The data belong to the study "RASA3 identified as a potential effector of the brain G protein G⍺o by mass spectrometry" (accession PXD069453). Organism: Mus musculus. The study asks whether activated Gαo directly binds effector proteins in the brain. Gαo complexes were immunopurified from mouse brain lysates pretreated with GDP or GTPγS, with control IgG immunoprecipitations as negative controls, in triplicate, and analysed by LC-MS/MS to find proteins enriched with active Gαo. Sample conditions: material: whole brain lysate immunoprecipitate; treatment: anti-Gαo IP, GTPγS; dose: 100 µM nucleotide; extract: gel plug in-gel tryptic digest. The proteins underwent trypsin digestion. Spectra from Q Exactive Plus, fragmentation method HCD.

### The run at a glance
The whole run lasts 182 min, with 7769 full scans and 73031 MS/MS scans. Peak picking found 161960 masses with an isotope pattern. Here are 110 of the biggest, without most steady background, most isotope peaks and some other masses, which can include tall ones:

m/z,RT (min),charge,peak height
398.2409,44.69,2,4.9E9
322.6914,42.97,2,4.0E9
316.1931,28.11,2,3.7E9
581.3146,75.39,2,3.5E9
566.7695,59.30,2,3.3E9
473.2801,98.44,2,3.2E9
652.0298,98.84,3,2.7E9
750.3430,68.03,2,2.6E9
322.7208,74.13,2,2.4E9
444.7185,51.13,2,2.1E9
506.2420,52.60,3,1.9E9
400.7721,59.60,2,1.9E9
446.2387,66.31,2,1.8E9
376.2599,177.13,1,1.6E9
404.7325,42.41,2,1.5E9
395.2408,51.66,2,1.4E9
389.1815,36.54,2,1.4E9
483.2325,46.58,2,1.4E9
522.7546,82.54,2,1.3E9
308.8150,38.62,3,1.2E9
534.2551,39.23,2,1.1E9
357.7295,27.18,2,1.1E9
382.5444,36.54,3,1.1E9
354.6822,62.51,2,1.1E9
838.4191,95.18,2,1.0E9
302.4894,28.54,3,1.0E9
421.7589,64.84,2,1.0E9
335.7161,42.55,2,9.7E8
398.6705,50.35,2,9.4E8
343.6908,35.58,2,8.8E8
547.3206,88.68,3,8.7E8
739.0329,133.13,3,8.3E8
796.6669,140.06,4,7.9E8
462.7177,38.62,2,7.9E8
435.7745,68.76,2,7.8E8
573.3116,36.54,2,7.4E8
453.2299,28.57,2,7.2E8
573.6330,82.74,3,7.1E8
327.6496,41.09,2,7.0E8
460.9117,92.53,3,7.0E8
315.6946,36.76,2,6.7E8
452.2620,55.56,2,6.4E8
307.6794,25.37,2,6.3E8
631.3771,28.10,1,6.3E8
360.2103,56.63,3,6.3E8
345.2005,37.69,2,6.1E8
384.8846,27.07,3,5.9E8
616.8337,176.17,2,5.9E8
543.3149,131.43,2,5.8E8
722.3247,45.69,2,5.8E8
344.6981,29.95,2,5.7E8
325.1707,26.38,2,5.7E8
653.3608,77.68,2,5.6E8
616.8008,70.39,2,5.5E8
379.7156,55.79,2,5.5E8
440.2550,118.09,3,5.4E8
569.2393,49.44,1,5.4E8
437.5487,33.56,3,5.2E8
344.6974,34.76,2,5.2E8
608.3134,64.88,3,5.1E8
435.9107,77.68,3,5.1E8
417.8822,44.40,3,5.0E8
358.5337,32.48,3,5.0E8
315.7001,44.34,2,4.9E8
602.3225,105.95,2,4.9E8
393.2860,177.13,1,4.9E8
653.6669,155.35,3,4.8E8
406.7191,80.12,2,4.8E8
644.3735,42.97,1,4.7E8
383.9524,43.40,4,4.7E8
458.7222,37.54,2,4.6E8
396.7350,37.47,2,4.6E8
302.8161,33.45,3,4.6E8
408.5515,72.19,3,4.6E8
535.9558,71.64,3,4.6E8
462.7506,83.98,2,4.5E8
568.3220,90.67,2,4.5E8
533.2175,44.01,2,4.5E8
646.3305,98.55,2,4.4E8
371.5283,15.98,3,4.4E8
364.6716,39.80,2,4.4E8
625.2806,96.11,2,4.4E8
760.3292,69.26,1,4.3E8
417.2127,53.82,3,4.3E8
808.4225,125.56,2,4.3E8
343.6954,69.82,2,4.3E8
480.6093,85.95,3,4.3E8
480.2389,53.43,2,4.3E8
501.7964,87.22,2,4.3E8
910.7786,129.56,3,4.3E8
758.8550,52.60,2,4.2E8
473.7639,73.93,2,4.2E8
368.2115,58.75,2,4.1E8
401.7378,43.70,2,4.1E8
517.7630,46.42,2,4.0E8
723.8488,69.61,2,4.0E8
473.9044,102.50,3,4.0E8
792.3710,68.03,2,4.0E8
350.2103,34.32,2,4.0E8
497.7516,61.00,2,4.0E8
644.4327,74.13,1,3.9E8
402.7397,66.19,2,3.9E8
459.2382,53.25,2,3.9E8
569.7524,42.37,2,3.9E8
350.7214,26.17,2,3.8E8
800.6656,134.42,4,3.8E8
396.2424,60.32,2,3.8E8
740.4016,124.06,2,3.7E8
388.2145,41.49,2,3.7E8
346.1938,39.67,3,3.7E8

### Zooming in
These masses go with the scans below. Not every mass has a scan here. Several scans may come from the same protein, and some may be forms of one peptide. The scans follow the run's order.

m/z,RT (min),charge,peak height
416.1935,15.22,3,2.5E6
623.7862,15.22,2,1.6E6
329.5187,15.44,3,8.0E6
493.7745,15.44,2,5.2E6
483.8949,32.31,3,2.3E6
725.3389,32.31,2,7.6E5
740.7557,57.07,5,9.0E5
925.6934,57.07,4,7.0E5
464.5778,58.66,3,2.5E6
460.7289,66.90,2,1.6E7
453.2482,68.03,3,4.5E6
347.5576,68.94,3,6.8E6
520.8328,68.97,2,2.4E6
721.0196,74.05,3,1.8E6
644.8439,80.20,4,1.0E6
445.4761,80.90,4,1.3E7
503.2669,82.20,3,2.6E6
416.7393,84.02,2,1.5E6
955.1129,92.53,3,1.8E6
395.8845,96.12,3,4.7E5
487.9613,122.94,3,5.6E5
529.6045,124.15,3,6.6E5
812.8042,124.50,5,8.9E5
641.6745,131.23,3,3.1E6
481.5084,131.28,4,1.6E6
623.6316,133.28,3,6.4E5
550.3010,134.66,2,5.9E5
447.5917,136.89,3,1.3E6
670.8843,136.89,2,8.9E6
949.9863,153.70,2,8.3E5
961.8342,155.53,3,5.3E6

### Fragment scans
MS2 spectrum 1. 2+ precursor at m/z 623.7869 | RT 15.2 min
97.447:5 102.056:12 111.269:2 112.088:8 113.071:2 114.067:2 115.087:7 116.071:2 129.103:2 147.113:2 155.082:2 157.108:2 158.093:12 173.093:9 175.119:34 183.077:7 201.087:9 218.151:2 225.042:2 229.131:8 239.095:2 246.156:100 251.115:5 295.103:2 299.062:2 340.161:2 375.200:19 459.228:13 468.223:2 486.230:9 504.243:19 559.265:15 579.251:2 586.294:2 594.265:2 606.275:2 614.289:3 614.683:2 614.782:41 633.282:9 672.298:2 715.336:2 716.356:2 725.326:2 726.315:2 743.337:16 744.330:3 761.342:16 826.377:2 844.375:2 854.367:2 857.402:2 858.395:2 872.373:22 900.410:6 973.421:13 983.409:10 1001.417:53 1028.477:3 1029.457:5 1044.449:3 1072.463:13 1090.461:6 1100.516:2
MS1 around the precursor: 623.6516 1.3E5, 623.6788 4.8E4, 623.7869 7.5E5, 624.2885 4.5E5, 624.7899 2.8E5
Match: EAERQEEEAR (99%)
Explained peaks: 102.056 -> a1+, 112.088 -> imm R-NH3, 157.108 -> y1-H2O+, 158.093 -> y1-NH3+, 173.093 -> a2+, 175.119 -> y1+, 183.077 -> b2-H2O+, 201.087 -> b2+, 229.131 -> y2-NH3+, 246.156 -> y2+, 375.200 -> y3+, 459.228 -> y7++, 468.223 -> b4-H2O+, 486.230 -> b4+, 504.243 -> y4+, 559.265 -> y9++, 586.294 -> a5+, 614.289 -> b5+, 614.782 -> parent-H2O++, 633.282 -> y5+, 715.336 -> a6+, 725.326 -> b6-H2O+, 726.315 -> b6-NH3+, 743.337 -> b6+, 761.342 -> y6+, 844.375 -> a7+, 854.367 -> b7-H2O+, 872.373 -> b7+, 900.410 -> y7-NH3+, 973.421 -> a8+, 983.409 -> b8-H2O+, 1001.417 -> b8+, 1028.477 -> y8-H2O+, 1029.457 -> y8-NH3+, 1072.463 -> b9+

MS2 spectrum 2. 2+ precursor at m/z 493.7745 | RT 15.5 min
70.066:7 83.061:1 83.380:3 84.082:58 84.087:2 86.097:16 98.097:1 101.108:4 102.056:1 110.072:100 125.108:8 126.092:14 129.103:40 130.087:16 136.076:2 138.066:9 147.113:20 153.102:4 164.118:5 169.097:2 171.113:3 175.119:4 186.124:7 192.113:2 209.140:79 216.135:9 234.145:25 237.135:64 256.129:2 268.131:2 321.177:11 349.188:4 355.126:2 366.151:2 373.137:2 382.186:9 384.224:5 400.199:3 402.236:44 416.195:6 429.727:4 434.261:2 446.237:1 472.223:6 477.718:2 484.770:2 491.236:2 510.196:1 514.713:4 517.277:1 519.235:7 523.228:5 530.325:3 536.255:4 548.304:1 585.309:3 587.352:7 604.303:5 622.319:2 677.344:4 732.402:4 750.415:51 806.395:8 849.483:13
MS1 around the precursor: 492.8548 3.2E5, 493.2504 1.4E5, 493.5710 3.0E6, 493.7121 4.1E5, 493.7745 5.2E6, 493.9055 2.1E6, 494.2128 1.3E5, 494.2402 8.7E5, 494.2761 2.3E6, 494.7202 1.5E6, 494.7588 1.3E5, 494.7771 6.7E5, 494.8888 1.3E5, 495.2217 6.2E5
Match: HVYGKPASK (99%)
Explained peaks: 70.066 -> imm P, 84.082 -> imm K-NH3, 101.108 -> imm K, 110.072 -> imm H, 129.103 -> y1-H2O+, 130.087 -> y1-NH3+, 136.076 -> imm Y, 147.113 -> y1+, 169.097 -> int. PA, 186.124 -> int. GK, 209.140 -> a2+, 216.135 -> y2-H2O+, 234.145 -> y2+, 237.135 -> b2+, 256.129 -> int. PAS, 349.188 -> int. YGK, 382.186 -> b3-H2O+, 384.224 -> y4-H2O+, 400.199 -> b3+, 402.236 -> y4+, 446.237 -> int. YGKP, 484.770 -> parent-H2O++, 530.325 -> y5+, 587.352 -> y6+, 732.402 -> y7-H2O+, 750.415 -> y7+, 849.483 -> y8+

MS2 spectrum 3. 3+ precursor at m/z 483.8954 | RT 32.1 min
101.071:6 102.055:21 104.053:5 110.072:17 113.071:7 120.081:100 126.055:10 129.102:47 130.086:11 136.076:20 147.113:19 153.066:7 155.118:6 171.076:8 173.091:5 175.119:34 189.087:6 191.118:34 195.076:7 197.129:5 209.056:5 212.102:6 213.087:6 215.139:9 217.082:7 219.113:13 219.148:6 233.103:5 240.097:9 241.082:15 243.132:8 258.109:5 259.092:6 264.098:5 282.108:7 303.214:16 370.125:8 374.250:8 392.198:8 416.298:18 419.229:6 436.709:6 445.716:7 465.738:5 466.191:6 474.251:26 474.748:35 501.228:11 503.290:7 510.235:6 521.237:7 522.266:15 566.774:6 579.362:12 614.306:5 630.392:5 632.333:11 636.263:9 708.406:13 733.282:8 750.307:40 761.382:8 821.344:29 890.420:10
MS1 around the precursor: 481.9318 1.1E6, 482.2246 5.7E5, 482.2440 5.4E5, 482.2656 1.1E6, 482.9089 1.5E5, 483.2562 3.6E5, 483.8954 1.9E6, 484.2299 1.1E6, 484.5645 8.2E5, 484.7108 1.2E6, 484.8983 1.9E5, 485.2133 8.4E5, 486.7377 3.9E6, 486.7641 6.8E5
Match: GMLQEEEEEAKR isolated at M+1 (99%)
Explained peaks: 101.071 -> imm Q, 102.055 -> imm E, 104.053 -> imm M, 175.119 -> y1+, 303.214 -> y2+, 374.250 -> y3+, 436.709 -> y7-H2O++, 445.716 -> y7++, 501.228 -> y8-H2O++, 503.290 -> y4+, 510.235 -> y8++, 632.333 -> y5+, 761.382 -> y6+, 890.420 -> y7+

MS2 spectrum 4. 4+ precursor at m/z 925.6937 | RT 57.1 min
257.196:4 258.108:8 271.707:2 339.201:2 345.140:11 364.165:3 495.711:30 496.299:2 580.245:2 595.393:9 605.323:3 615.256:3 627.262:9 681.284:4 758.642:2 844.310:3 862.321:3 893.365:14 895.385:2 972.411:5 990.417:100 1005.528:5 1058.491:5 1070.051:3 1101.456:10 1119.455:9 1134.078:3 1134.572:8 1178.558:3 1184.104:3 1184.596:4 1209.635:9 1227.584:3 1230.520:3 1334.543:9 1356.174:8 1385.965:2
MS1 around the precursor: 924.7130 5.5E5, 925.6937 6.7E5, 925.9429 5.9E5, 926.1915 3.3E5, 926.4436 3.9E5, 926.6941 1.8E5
Match: KKPGLAPSEETAPQPHAAAQQEVSQEPPDTTDGC[Carbamidomethyl]K (90%)
Explained peaks: 257.196 -> b2+, 258.108 -> int. QE, 339.201 -> int. PGLA, 345.140 -> int. SQE, 364.165 -> y3+, 495.711 -> y9++, 580.245 -> y5+, 595.393 -> b6+, 605.323 -> b12++, 615.256 -> y11-H2O++, 627.262 -> int. PPDTTD, 681.284 -> y6+, 893.365 -> y8+, 972.411 -> y9-H2O+, 990.417 -> y9+, 1005.528 -> b20++, 1101.456 -> y10-H2O+, 1119.455 -> y10+, 1134.078 -> b22++, 1134.572 -> b22++ isotope, 1209.635 -> b12+, 1334.543 -> y12+

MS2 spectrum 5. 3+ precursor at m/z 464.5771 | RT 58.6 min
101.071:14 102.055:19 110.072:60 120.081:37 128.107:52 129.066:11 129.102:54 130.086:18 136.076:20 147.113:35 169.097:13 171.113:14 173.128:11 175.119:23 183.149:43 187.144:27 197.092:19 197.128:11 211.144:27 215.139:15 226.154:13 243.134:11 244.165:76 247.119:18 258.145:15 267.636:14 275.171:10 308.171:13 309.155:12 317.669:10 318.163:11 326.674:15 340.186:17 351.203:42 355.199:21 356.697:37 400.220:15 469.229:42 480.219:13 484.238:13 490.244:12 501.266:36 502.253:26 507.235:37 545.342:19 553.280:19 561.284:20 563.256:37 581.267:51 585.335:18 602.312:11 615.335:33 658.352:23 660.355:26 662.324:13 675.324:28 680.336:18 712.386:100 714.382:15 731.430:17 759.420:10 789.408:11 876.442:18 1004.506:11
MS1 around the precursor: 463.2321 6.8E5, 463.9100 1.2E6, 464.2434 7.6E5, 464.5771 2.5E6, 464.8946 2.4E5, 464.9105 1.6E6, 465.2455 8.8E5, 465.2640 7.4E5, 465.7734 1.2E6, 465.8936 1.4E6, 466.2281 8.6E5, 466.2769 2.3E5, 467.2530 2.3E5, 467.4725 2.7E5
Match: LGHGDTVPLEEPK (99%)
Explained peaks: 102.055 -> imm E, 110.072 -> imm H, 129.102 -> y1-H2O+, 130.086 -> y1-NH3+, 147.113 -> y1+, 171.113 -> b2+, 226.154 -> y2-H2O+, 244.165 -> y2+, 308.171 -> b3+, 340.186 -> int. PLE, 355.199 -> y3-H2O+, 356.697 -> y6++, 469.229 -> int. PLEE, 480.219 -> b5+, 484.238 -> y4-H2O+, 502.253 -> y4+, 563.256 -> b6-H2O+, 581.267 -> b6+, 615.335 -> y5+, 662.324 -> b7-H2O+, 680.336 -> b7+, 712.386 -> y6+

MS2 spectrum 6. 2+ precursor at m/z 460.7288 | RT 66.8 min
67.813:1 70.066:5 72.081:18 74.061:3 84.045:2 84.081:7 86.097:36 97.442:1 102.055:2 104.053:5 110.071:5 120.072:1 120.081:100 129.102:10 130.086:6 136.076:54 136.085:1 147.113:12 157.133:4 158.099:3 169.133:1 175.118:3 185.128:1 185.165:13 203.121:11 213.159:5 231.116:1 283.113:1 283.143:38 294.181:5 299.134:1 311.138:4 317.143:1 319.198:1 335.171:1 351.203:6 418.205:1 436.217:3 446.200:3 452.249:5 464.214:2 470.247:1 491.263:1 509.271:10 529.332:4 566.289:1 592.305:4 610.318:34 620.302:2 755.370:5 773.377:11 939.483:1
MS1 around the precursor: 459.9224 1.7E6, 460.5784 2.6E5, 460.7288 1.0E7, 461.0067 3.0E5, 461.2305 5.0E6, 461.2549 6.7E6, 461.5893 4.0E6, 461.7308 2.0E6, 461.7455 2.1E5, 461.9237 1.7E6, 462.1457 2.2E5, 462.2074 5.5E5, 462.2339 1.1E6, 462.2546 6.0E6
Match: FYTGTGFK (99%)
Explained peaks: 74.061 -> imm T, 84.081 -> imm K-NH3, 120.081 -> imm F, 129.102 -> y1-H2O+, 130.086 -> y1-NH3+, 136.076 -> imm Y, 147.113 -> y1+, 283.143 -> a2+, 294.181 -> y2+, 311.138 -> b2+, 317.143 -> int. TGTG, 351.203 -> y3+, 452.249 -> y4+, 491.263 -> y5-H2O+, 509.271 -> y5+, 592.305 -> y6-H2O+, 610.318 -> y6+, 755.370 -> y7-H2O+, 773.377 -> y7+

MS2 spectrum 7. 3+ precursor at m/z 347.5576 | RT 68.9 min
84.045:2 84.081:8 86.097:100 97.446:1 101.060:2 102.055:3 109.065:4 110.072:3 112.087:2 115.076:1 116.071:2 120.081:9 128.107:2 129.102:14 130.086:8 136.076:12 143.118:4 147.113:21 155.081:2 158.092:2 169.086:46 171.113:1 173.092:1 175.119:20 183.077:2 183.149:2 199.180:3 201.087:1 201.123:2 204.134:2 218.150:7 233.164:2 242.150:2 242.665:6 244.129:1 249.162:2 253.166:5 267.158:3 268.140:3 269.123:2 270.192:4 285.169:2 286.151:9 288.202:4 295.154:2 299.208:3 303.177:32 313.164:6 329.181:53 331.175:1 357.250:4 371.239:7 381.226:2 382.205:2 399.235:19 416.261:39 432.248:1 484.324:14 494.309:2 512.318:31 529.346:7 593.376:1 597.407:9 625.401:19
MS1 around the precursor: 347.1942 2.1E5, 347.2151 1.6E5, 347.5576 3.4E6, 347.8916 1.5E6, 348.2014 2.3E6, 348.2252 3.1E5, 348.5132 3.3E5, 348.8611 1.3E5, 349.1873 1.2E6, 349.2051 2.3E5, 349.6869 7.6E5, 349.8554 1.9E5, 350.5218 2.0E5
Match: LRELLIQR (99%)
Explained peaks: 84.045 -> imm E-H2O, 86.097 -> imm L/I, 102.055 -> imm E, 112.087 -> imm R-NH3, 158.092 -> y1-NH3+, 175.119 -> y1+, 242.150 -> int. IQ, 253.166 -> b2-NH3+, 270.192 -> b2+, 285.169 -> y2-H2O+, 286.151 -> y2-NH3+, 303.177 -> y2+, 371.239 -> a3+, 381.226 -> b3-H2O+, 382.205 -> b3-NH3+, 399.235 -> b3+, 416.261 -> y3+, 484.324 -> a4+, 494.309 -> b4-H2O+, 512.318 -> b4+, 529.346 -> y4+, 597.407 -> a5+, 625.401 -> b5+

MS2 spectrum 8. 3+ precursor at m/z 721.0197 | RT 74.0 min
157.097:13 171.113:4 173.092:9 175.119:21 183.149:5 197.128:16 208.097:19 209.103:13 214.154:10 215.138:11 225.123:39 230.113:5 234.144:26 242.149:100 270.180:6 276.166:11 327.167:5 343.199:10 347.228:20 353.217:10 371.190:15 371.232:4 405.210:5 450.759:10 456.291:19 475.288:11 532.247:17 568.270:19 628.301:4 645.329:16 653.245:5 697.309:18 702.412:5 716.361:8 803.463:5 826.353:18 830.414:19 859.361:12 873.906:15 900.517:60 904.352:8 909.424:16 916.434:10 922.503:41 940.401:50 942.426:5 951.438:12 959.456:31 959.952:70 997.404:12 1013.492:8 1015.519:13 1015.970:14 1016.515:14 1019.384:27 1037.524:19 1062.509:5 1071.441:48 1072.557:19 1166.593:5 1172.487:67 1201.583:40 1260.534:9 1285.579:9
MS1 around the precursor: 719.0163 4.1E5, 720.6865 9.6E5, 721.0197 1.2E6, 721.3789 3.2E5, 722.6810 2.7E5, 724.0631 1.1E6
Match: unassigned
Some peaks fit a peptide that may have been co-isolated: GVITMNEEYETR (2+, m/z 721.33): 157.097 -> b2+, 175.119 -> y1+, 270.180 -> b3+, 276.166 -> y2+, 371.232 -> b4+, 405.210 -> y3+, 568.270 -> y4+, 826.353 -> y6+, 940.401 -> y7+, 1071.441 -> y8+, 1172.487 -> y9+, 1285.579 -> y10+

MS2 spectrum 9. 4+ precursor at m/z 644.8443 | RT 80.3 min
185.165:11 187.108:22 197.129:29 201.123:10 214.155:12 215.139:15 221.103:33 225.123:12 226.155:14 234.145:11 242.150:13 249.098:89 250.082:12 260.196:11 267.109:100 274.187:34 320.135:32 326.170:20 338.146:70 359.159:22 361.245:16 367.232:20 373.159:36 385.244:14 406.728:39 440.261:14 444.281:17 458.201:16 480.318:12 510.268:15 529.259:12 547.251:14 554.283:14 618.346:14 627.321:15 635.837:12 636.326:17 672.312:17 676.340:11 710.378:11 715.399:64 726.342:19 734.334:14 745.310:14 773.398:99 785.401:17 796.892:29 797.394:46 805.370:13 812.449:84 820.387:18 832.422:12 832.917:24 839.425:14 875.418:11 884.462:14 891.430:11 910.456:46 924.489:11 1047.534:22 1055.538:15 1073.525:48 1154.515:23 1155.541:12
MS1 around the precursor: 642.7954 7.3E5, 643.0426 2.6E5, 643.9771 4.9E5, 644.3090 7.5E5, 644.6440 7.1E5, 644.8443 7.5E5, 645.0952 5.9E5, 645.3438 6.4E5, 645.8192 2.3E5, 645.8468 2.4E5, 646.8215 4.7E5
Match: MPSMQKPALAPKPASQTPPSSPLSK (90%)
Explained peaks: 234.145 -> y2+, 406.728 -> y8++, 444.281 -> y4+, 618.346 -> y6+, 715.399 -> y7+, 812.449 -> y8+, 1055.538 -> b10+

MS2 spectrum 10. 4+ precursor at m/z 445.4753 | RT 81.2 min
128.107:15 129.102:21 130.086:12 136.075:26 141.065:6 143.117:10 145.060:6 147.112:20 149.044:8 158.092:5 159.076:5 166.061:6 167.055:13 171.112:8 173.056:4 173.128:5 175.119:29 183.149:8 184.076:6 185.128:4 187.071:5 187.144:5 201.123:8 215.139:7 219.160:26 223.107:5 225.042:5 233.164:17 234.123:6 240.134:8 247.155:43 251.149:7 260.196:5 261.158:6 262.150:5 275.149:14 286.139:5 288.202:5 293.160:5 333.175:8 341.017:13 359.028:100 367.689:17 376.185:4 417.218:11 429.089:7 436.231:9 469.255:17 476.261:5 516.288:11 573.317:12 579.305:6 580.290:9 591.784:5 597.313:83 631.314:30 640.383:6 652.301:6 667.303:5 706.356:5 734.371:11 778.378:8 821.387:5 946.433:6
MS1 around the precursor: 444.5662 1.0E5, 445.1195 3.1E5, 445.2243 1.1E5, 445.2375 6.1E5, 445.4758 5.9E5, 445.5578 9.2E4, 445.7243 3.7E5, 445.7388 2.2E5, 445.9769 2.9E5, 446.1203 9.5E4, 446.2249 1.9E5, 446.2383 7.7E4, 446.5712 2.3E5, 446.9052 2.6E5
Match: no reliable match

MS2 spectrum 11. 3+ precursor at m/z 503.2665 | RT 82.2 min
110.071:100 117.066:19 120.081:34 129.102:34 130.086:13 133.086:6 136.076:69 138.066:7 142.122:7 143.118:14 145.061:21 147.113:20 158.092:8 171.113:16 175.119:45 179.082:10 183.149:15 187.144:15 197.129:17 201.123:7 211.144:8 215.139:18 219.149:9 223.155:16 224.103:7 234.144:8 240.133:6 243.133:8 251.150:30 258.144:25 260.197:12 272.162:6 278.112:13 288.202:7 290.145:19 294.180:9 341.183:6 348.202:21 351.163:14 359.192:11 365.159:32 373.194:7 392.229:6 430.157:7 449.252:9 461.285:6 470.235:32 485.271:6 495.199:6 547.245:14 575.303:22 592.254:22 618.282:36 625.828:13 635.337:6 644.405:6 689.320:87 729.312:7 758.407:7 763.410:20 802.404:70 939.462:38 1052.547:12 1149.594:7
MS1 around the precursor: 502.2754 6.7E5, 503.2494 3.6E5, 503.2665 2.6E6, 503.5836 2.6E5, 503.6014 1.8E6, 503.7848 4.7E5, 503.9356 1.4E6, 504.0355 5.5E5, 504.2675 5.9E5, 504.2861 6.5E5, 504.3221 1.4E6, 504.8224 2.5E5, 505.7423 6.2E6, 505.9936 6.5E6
Match: SGLTPLHLAAQEDR (99%)
Explained peaks: 110.071 -> imm H, 117.066 -> a2+, 143.118 -> int. GL-CO, 145.061 -> b2+, 158.092 -> y1-NH3+, 171.113 -> int. GL, 175.119 -> y1+, 183.149 -> int. PL-CO, 187.144 -> int. LT-CO, 197.129 -> int. LT-H2O, 211.144 -> int. PL, 215.139 -> int. LT, 223.155 -> int. LH-CO, 240.133 -> b3-H2O+, 251.150 -> int. LH, 258.144 -> b3+, 272.162 -> int. GLT, 290.145 -> y2+, 341.183 -> b4-H2O+, 348.202 -> int. PLH, 359.192 -> b4+, 449.252 -> int. TPLH, 461.285 -> int. PLHL, 470.235 -> y8++, 547.245 -> y4+, 575.303 -> y10++, 618.282 -> y5+, 625.828 -> y11++, 689.320 -> y6+, 802.404 -> y7+, 939.462 -> y8+, 1052.547 -> y9+, 1149.594 -> y10+

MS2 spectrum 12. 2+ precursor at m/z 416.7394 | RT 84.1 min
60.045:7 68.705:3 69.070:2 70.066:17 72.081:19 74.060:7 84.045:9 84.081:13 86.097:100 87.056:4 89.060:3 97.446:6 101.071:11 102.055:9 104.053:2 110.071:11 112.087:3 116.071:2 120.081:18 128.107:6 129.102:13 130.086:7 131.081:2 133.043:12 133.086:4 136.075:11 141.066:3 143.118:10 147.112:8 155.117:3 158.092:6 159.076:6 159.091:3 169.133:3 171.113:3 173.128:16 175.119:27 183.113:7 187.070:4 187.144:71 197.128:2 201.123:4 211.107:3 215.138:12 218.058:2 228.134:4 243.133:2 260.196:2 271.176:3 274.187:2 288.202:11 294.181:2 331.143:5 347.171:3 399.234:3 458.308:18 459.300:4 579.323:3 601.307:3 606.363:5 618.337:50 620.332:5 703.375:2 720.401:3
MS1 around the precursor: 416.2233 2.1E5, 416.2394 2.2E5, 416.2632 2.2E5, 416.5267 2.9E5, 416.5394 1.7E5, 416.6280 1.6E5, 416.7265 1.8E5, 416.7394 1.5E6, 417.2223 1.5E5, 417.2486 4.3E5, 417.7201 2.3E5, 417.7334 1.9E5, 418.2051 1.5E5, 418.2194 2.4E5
Match: TLC[Carbamidomethyl]GLLR (98%)
Explained peaks: 74.060 -> a1+, 86.097 -> imm L/I, 112.087 -> imm R-NH3, 133.043 -> imm C(cam), 143.118 -> int. GL-CO, 158.092 -> y1-NH3+, 171.113 -> int. GL, 175.119 -> y1+, 187.144 -> a2+, 197.128 -> b2-H2O+, 215.138 -> b2+, 218.058 -> int. C[Carbamidomethyl]G, 271.176 -> y2-NH3+, 288.202 -> y2+, 331.143 -> int. LC[Carbamidomethyl]G, 347.171 -> a3+, 458.308 -> y4+, 601.307 -> y5-NH3+, 618.337 -> y5+

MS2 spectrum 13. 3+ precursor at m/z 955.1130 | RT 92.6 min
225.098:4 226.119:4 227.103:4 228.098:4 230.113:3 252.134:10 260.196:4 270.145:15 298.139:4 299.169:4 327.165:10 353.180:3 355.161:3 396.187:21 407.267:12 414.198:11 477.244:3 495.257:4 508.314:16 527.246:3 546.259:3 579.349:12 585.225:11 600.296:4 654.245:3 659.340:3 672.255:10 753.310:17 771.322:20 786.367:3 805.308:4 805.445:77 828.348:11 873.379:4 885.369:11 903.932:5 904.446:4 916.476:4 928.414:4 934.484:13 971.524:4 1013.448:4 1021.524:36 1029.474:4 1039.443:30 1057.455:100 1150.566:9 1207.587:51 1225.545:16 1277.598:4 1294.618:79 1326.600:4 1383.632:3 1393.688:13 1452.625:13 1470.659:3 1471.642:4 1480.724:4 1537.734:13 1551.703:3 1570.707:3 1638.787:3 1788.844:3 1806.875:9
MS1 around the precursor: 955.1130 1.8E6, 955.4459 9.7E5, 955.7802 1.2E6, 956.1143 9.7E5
Match: HSSTGDSVGGATPATGSVSGESEPEATFLK (99%)
Explained peaks: 225.098 -> b2+, 227.103 -> int. EP, 230.113 -> int. GAT, 252.134 -> int. ATP-H2O, 260.196 -> y2+, 270.145 -> int. ATP, 298.139 -> int. PEA, 327.165 -> int. GATP, 407.267 -> y3+, 414.198 -> int. PATGS, 508.314 -> y4+, 546.259 -> int. PEATF, 579.349 -> y5+, 585.225 -> b6+, 654.245 -> b7-H2O+, 659.340 -> int. PEATFL, 672.255 -> b7+, 753.310 -> b8-H2O+, 771.322 -> b8+, 805.445 -> y7+, 828.348 -> b9+, 885.369 -> b10+, 903.932 -> y18++, 916.476 -> y8-H2O+, 934.484 -> y8+, 1021.524 -> y9+, 1039.443 -> b12-H2O+, 1057.455 -> b12+, 1150.566 -> y10+, 1207.587 -> y11+, 1225.545 -> b14+, 1277.598 -> y12-NH3+, 1294.618 -> y12+, 1326.600 -> b15+, 1383.632 -> b16+, 1393.688 -> y13+, 1452.625 -> b17-H2O+, 1470.659 -> b17+, 1480.724 -> y14+, 1537.734 -> y15+, 1551.703 -> b18-H2O+, 1638.787 -> y16+, 1788.844 -> y18-H2O+, 1806.875 -> y18+

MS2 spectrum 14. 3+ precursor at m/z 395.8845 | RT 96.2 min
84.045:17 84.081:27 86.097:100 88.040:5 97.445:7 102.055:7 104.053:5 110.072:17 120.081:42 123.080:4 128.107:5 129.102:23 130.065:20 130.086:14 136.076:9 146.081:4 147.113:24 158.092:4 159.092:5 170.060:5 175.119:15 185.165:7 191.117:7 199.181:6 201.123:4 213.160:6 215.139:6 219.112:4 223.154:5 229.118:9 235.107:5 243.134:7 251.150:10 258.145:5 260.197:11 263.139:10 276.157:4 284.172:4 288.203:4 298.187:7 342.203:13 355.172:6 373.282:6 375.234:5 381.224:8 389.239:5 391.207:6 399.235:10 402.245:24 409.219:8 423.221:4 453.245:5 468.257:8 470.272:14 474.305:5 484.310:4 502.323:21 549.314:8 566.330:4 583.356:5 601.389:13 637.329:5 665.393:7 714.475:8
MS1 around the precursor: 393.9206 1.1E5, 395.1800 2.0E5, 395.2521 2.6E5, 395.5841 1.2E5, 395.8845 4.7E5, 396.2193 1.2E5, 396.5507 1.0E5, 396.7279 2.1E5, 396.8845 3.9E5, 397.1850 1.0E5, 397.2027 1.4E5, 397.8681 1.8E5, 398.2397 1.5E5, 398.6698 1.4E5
Match: HLGTLN[Deamidated]FGGIR (98%)
Explained peaks: 86.097 -> imm L/I, 110.072 -> imm H, 120.081 -> imm F, 158.092 -> y1-NH3+, 175.119 -> y1+, 223.154 -> a2+, 251.150 -> b2+, 288.203 -> y2+, 381.224 -> a4+, 391.207 -> b4-H2O+, 402.245 -> y4+, 409.219 -> b4+, 549.314 -> y5+, 637.329 -> b6+

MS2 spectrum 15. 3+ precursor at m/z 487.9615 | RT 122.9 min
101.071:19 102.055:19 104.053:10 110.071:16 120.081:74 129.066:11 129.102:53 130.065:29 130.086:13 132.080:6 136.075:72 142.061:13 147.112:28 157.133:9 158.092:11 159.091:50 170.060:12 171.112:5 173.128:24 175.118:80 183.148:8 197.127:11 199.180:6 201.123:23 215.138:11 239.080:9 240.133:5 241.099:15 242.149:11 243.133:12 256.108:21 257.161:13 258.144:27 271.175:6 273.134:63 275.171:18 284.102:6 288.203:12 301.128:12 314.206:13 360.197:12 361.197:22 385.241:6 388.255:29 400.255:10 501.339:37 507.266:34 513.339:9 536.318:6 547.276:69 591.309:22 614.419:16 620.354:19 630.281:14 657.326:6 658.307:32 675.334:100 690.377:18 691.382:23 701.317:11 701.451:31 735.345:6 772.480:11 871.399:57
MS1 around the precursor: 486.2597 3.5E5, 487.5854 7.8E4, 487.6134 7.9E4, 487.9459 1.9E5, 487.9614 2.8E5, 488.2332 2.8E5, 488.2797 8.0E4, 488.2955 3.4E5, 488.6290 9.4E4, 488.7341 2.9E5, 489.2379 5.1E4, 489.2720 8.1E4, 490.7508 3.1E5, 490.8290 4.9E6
Match: YGKLEVASLLLQK (99%)
Explained peaks: 101.071 -> imm Q, 102.055 -> imm E, 129.102 -> y1-H2O+, 130.086 -> y1-NH3+, 136.075 -> imm Y, 147.112 -> y1+, 257.161 -> y2-H2O+, 258.144 -> y2-NH3+, 275.171 -> y2+, 314.206 -> int. SLL, 385.241 -> int. ASLL, 388.255 -> y3+, 501.339 -> y4+, 591.309 -> b5+, 614.419 -> y5+, 690.377 -> b6+, 701.451 -> y6+, 772.480 -> y7+

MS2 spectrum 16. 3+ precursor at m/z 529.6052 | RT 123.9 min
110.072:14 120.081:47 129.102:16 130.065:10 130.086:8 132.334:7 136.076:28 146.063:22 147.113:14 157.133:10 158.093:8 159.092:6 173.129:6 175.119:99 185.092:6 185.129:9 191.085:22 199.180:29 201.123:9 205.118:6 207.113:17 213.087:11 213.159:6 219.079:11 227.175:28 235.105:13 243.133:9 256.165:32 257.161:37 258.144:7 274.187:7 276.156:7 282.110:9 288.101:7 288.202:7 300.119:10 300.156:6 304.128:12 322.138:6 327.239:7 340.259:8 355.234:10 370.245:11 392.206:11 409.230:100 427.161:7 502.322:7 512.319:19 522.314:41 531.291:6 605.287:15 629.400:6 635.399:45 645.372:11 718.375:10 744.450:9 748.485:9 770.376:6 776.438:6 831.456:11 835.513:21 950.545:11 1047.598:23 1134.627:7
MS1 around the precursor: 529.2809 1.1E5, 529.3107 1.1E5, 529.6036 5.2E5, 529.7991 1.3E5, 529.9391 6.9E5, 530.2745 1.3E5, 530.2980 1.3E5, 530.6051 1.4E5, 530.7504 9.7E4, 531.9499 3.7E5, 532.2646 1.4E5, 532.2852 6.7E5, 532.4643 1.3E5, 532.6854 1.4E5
Match: MSSFSPDSLLLPHR (99%)
Explained peaks: 110.072 -> imm H, 120.081 -> imm F, 158.093 -> y1-NH3+, 173.129 -> int. SL-CO, 175.119 -> y1+, 185.092 -> int. SP, 191.085 -> a2+, 199.180 -> int. LL-CO, 201.123 -> int. SL, 205.118 -> y3++, 207.113 -> int. SF-CO, 213.087 -> int. PD, 219.079 -> b2+, 227.175 -> int. LL, 235.105 -> int. SF, 282.110 -> int. SPD-H2O, 288.101 -> b3-H2O+, 300.119 -> int. SPD, 304.128 -> int. SSF-H2O, 322.138 -> int. SSF, 340.259 -> int. LLL, 392.206 -> y3-NH3+, 409.230 -> y3+, 522.314 -> y4+, 635.399 -> y5+, 748.485 -> y6+, 835.513 -> y7+, 950.545 -> y8+, 1047.598 -> y9+, 1134.627 -> y10+

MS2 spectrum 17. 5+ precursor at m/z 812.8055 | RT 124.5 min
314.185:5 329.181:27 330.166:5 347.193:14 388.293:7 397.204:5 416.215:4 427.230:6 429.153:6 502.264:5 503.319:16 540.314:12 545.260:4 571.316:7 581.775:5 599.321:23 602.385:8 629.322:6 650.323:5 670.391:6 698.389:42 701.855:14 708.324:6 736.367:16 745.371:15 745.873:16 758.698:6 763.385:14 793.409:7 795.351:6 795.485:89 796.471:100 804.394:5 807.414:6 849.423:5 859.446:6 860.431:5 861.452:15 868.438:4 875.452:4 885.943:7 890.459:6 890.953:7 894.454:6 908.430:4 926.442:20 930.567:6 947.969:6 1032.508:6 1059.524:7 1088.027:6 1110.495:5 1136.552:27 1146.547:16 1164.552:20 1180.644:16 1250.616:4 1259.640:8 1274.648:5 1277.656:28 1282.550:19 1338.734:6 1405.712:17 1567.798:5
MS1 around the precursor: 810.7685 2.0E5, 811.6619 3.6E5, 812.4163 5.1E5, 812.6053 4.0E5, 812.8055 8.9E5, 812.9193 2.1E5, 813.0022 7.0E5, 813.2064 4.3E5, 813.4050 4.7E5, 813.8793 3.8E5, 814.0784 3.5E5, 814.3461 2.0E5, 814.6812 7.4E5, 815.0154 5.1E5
Match: SSPHQLSLHSSLQSLNAPGC[Carbamidomethyl]NFETQSASYSQLVDIKK isolated at M+1 (90%)
Explained peaks: 329.181 -> int. QLS, 388.293 -> y3+, 416.215 -> int. SSLQ, 429.153 -> int. PGC[Carbamidomethyl]N, 503.319 -> y4+, 602.385 -> y5+, 629.322 -> b12-NH3++, 650.323 -> b6+, 701.855 -> b13++, 736.367 -> b14-H2O++, 745.371 -> b14++, 745.873 -> b14++ isotope, 793.409 -> b15-NH3++, 885.943 -> b17-NH3++, 894.454 -> b17++, 930.567 -> y8+, 1059.524 -> y18++, 1088.027 -> y19++, 1136.552 -> y20++, 1180.644 -> y10+, 1274.648 -> b12+, 1338.734 -> y12+

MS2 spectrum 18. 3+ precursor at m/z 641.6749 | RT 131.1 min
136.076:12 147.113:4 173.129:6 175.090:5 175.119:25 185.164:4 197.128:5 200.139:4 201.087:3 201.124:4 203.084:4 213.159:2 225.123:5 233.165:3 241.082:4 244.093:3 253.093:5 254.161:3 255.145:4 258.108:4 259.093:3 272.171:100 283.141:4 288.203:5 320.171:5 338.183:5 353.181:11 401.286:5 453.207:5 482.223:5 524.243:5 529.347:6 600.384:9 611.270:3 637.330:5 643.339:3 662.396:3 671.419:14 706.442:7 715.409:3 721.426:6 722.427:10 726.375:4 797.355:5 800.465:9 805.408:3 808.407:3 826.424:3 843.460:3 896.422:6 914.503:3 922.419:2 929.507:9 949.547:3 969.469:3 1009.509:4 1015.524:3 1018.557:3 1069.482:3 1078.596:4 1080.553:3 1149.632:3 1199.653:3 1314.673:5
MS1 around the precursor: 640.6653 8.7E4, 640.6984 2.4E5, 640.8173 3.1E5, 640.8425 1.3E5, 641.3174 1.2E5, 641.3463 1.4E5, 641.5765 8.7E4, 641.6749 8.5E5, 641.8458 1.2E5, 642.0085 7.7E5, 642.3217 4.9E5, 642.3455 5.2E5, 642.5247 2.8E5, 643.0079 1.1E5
Match: SLHDALC[Carbamidomethyl]VLAQTVKDPR (99%)
Explained peaks: 173.129 -> a2+, 175.119 -> y1+, 185.164 -> int. VL-CO, 201.124 -> b2+, 213.159 -> int. VL, 253.093 -> int. HD, 254.161 -> y2-H2O+, 255.145 -> y2-NH3+, 272.171 -> y2+, 320.171 -> b3-H2O+, 338.183 -> b3+, 453.207 -> b4+, 524.243 -> b5+, 637.330 -> b6+, 715.409 -> y6+, 797.355 -> b7+, 826.424 -> b15++, 843.460 -> y7+, 896.422 -> b8+, 914.503 -> y8+, 1009.509 -> b9+, 1080.553 -> b10+

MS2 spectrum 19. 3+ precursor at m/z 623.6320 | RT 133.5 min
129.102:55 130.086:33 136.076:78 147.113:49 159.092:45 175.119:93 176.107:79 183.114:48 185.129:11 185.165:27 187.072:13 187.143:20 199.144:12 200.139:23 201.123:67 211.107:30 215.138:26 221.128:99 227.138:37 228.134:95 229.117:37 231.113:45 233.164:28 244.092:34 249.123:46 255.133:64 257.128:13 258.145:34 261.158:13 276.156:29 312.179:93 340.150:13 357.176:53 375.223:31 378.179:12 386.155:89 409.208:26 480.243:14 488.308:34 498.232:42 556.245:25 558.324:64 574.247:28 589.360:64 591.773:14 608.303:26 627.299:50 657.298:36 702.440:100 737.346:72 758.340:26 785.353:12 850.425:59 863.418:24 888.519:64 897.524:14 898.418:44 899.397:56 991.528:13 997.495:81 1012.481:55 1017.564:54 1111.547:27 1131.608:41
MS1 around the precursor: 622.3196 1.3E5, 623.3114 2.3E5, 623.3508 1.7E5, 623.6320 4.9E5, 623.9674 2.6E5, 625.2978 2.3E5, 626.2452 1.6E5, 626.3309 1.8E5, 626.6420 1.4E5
Match: [Acetyl]-IDDLQMVLNQTEDHR (85%)
Explained peaks: 175.119 -> y1+, 312.179 -> y2+, 357.176 -> int. DLQ, 386.155 -> b3+, 498.232 -> y8-NH3++, 556.245 -> y4+, 627.299 -> b5+, 657.298 -> y5+, 758.340 -> b6+, 785.353 -> y6+, 899.397 -> y7+, 1012.481 -> y8+, 1111.547 -> y9+

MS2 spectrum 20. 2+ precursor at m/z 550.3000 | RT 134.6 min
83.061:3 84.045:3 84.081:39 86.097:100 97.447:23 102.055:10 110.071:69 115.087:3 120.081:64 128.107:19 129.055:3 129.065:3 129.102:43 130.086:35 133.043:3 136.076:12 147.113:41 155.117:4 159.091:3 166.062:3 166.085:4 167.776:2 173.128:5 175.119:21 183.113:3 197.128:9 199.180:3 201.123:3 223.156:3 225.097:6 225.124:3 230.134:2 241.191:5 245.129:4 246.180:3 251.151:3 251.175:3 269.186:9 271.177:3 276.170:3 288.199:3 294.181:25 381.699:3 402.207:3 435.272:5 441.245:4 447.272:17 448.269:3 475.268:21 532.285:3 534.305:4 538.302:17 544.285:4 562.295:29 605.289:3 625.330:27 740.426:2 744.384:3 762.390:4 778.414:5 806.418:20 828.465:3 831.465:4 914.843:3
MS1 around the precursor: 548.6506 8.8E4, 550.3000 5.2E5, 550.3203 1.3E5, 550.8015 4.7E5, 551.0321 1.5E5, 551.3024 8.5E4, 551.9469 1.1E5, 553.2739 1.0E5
Match: [Gln->pyro-Glu]-QLLHSPFFK (99%)
Explained peaks: 84.045 -> a1+, 84.081 -> imm K-NH3, 86.097 -> imm L/I, 110.071 -> imm H, 120.081 -> imm F, 129.102 -> y1-H2O+, 130.086 -> y1-NH3+, 147.113 -> y1+, 197.128 -> a2+, 223.156 -> int. LH-CO, 225.097 -> int. HS, 225.124 -> b2+, 245.129 -> int. PF, 251.151 -> int. LH, 276.170 -> y2-H2O+, 294.181 -> y2+, 381.699 -> y6++, 441.245 -> y3+, 447.272 -> a4+, 475.268 -> b4+, 534.305 -> a5+, 538.302 -> y4+, 544.285 -> b5-H2O+, 562.295 -> b5+, 625.330 -> y5+, 744.384 -> y6-H2O+, 762.390 -> y6+, 806.418 -> b7+

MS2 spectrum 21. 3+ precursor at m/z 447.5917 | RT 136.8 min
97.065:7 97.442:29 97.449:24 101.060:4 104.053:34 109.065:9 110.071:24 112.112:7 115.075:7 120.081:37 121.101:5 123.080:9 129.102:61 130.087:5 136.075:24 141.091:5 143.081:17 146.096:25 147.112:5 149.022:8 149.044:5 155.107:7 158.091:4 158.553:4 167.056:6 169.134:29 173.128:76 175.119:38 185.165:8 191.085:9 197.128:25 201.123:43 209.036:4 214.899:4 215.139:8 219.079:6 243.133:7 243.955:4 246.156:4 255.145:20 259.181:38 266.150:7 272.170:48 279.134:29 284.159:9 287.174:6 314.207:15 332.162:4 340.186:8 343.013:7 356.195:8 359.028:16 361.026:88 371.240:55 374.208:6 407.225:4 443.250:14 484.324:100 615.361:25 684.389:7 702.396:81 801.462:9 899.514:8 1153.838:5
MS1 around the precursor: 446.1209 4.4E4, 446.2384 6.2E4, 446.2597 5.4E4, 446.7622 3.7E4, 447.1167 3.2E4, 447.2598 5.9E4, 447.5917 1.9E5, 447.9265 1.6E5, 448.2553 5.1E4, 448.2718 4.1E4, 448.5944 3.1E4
Match: SLIEPVSMIVPR (99%)
Explained peaks: 104.053 -> imm M, 158.091 -> y1-NH3+, 169.134 -> int. PV-CO, 173.128 -> a2+, 175.119 -> y1+, 191.085 -> int. SM-CO, 197.128 -> int. PV, 201.123 -> b2+, 215.139 -> int. IE-CO, 219.079 -> int. SM, 243.133 -> int. IE, 255.145 -> y2-NH3+, 266.150 -> int. PVS-H2O, 272.170 -> y2+, 284.159 -> int. PVS, 314.207 -> b3+, 332.162 -> int. SMI, 340.186 -> int. IEP, 371.240 -> y3+, 443.250 -> b4+, 484.324 -> y4+, 615.361 -> y5+, 684.389 -> y6-H2O+, 702.396 -> y6+, 801.462 -> y7+

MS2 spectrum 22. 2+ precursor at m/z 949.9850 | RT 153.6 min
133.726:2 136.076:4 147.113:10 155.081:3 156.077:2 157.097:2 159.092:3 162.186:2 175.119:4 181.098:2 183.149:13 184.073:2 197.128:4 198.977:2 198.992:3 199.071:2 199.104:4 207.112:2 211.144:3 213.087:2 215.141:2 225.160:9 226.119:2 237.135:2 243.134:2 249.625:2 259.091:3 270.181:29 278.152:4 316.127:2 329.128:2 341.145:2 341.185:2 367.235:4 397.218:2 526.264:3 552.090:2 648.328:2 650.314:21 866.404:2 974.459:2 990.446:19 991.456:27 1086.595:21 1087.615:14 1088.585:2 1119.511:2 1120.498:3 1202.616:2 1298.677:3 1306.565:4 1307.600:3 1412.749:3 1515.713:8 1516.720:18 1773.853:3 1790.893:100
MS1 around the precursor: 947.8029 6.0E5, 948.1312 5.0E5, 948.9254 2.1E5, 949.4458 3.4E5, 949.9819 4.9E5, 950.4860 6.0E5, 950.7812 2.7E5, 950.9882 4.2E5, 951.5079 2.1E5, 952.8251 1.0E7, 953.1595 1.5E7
Match: GVILPIWEPQDPSFGDK isolated at M+1 (50%) / GVILPIWEPQ[Deamidated]DPSFGDK (35%)
A deamidated peptide is hard to tell from a heavier isotope of the unmodified one.
Explained peaks, taking the likeliest candidate: 147.113 -> y1+, 157.097 -> b2+, 159.092 -> imm W, 270.181 -> b3+, 341.145 -> int. PQD, 526.264 -> int. PIWE, 650.314 -> y6+, 990.446 -> y9+, 991.456 -> y9+ isotope, 1515.713 -> y13+, 1516.720 -> y13+ isotope

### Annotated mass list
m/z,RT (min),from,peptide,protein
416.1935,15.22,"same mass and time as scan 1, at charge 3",EAERQEEEAR,Cracd
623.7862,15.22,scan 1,EAERQEEEAR,Cracd
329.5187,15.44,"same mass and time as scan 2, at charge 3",HVYGKPASK,Coro2a
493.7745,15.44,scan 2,HVYGKPASK,Coro2a
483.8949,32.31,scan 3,GMLQEEEEEAKR isolated at M+1,Cracd
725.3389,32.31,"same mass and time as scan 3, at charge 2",GMLQEEEEEAKR isolated at M+1,Cracd
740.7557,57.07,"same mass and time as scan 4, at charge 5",KKPGLAPSEETAPQPHAAAQQEVSQEPPDTTDGC[Carbamidomethyl]K,Cracd
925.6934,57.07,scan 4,KKPGLAPSEETAPQPHAAAQQEVSQEPPDTTDGC[Carbamidomethyl]K,Cracd
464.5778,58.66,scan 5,LGHGDTVPLEEPK,Herc2
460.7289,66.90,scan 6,FYTGTGFK,Atp6v0a1
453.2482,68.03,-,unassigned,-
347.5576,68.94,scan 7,LRELLIQR,Coro2a
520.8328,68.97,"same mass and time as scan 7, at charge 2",LRELLIQR,Coro2a
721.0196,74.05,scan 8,unassigned,-
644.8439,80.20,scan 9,MPSMQKPALAPKPASQTPPSSPLSK,Cracd
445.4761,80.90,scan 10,unassigned,-
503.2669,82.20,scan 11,SGLTPLHLAAQEDR,Ank3
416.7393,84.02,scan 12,TLC[Carbamidomethyl]GLLR,Herc2
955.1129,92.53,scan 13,HSSTGDSVGGATPATGSVSGESEPEATFLK,Cracd
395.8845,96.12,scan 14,HLGTLN[Deamidated]FGGIR,Atp6v0a1
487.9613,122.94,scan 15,YGKLEVASLLLQK,Ank3
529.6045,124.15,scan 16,MSSFSPDSLLLPHR,Herc2
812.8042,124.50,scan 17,SSPHQLSLHSSLQSLNAPGC[Carbamidomethyl]NFETQSASYSQLVDIKK isolated at M+1,Trim9
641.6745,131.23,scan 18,SLHDALC[Carbamidomethyl]VLAQTVKDPR,Cct2
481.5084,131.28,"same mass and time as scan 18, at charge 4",SLHDALC[Carbamidomethyl]VLAQTVKDPR,Cct2
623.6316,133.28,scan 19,[Acetyl]-IDDLQMVLNQTEDHR,Atp6v0a1
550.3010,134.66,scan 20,[Gln->pyro-Glu]-QLLHSPFFK,Herc2
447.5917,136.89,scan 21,SLIEPVSMIVPR,Coro2a
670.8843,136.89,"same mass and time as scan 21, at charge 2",SLIEPVSMIVPR,Coro2a
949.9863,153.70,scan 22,GVILPIWEPQDPSFGDK isolated at M+1 (uncertain),Slc8a1
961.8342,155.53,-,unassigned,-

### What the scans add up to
- Scans 1, 3, 4, 9 and 13: 5 peptides of Capping protein-inhibiting regulator of actin dynamics (Cracd, Q5PR69). These scans cover residues 365-374, 462-473, 818-852, 933-962 and 1017-1041 of its 1291 residues.
- Scans 2, 7 and 21: 3 peptides of Coronin-2A (Coro2a, Q8C0P5). These scans cover residues 14-22, 348-359 and 496-503 of its 524 residues.
- Scans 5, 12, 16 and 20: 4 peptides of E3 ubiquitin-protein ligase HERC2 (Herc2, Q4U2R1). These scans cover residues 528-540, 1993-1999, 3842-3850 and 4453-4466 of its 4836 residues.
- Scans 6, 14 and 19: 3 peptides of V-type proton ATPase 116 kDa subunit a 1 (Atp6v0a1, Q9Z1G4). These scans cover residues 272-286, 675-685 and 816-823 of its 839 residues.
- Scans 11 and 15: 2 peptides of Ankyrin-3 (Ank3, G5E8K5). These scans cover residues 558-570 and 679-692 of its 1961 residues.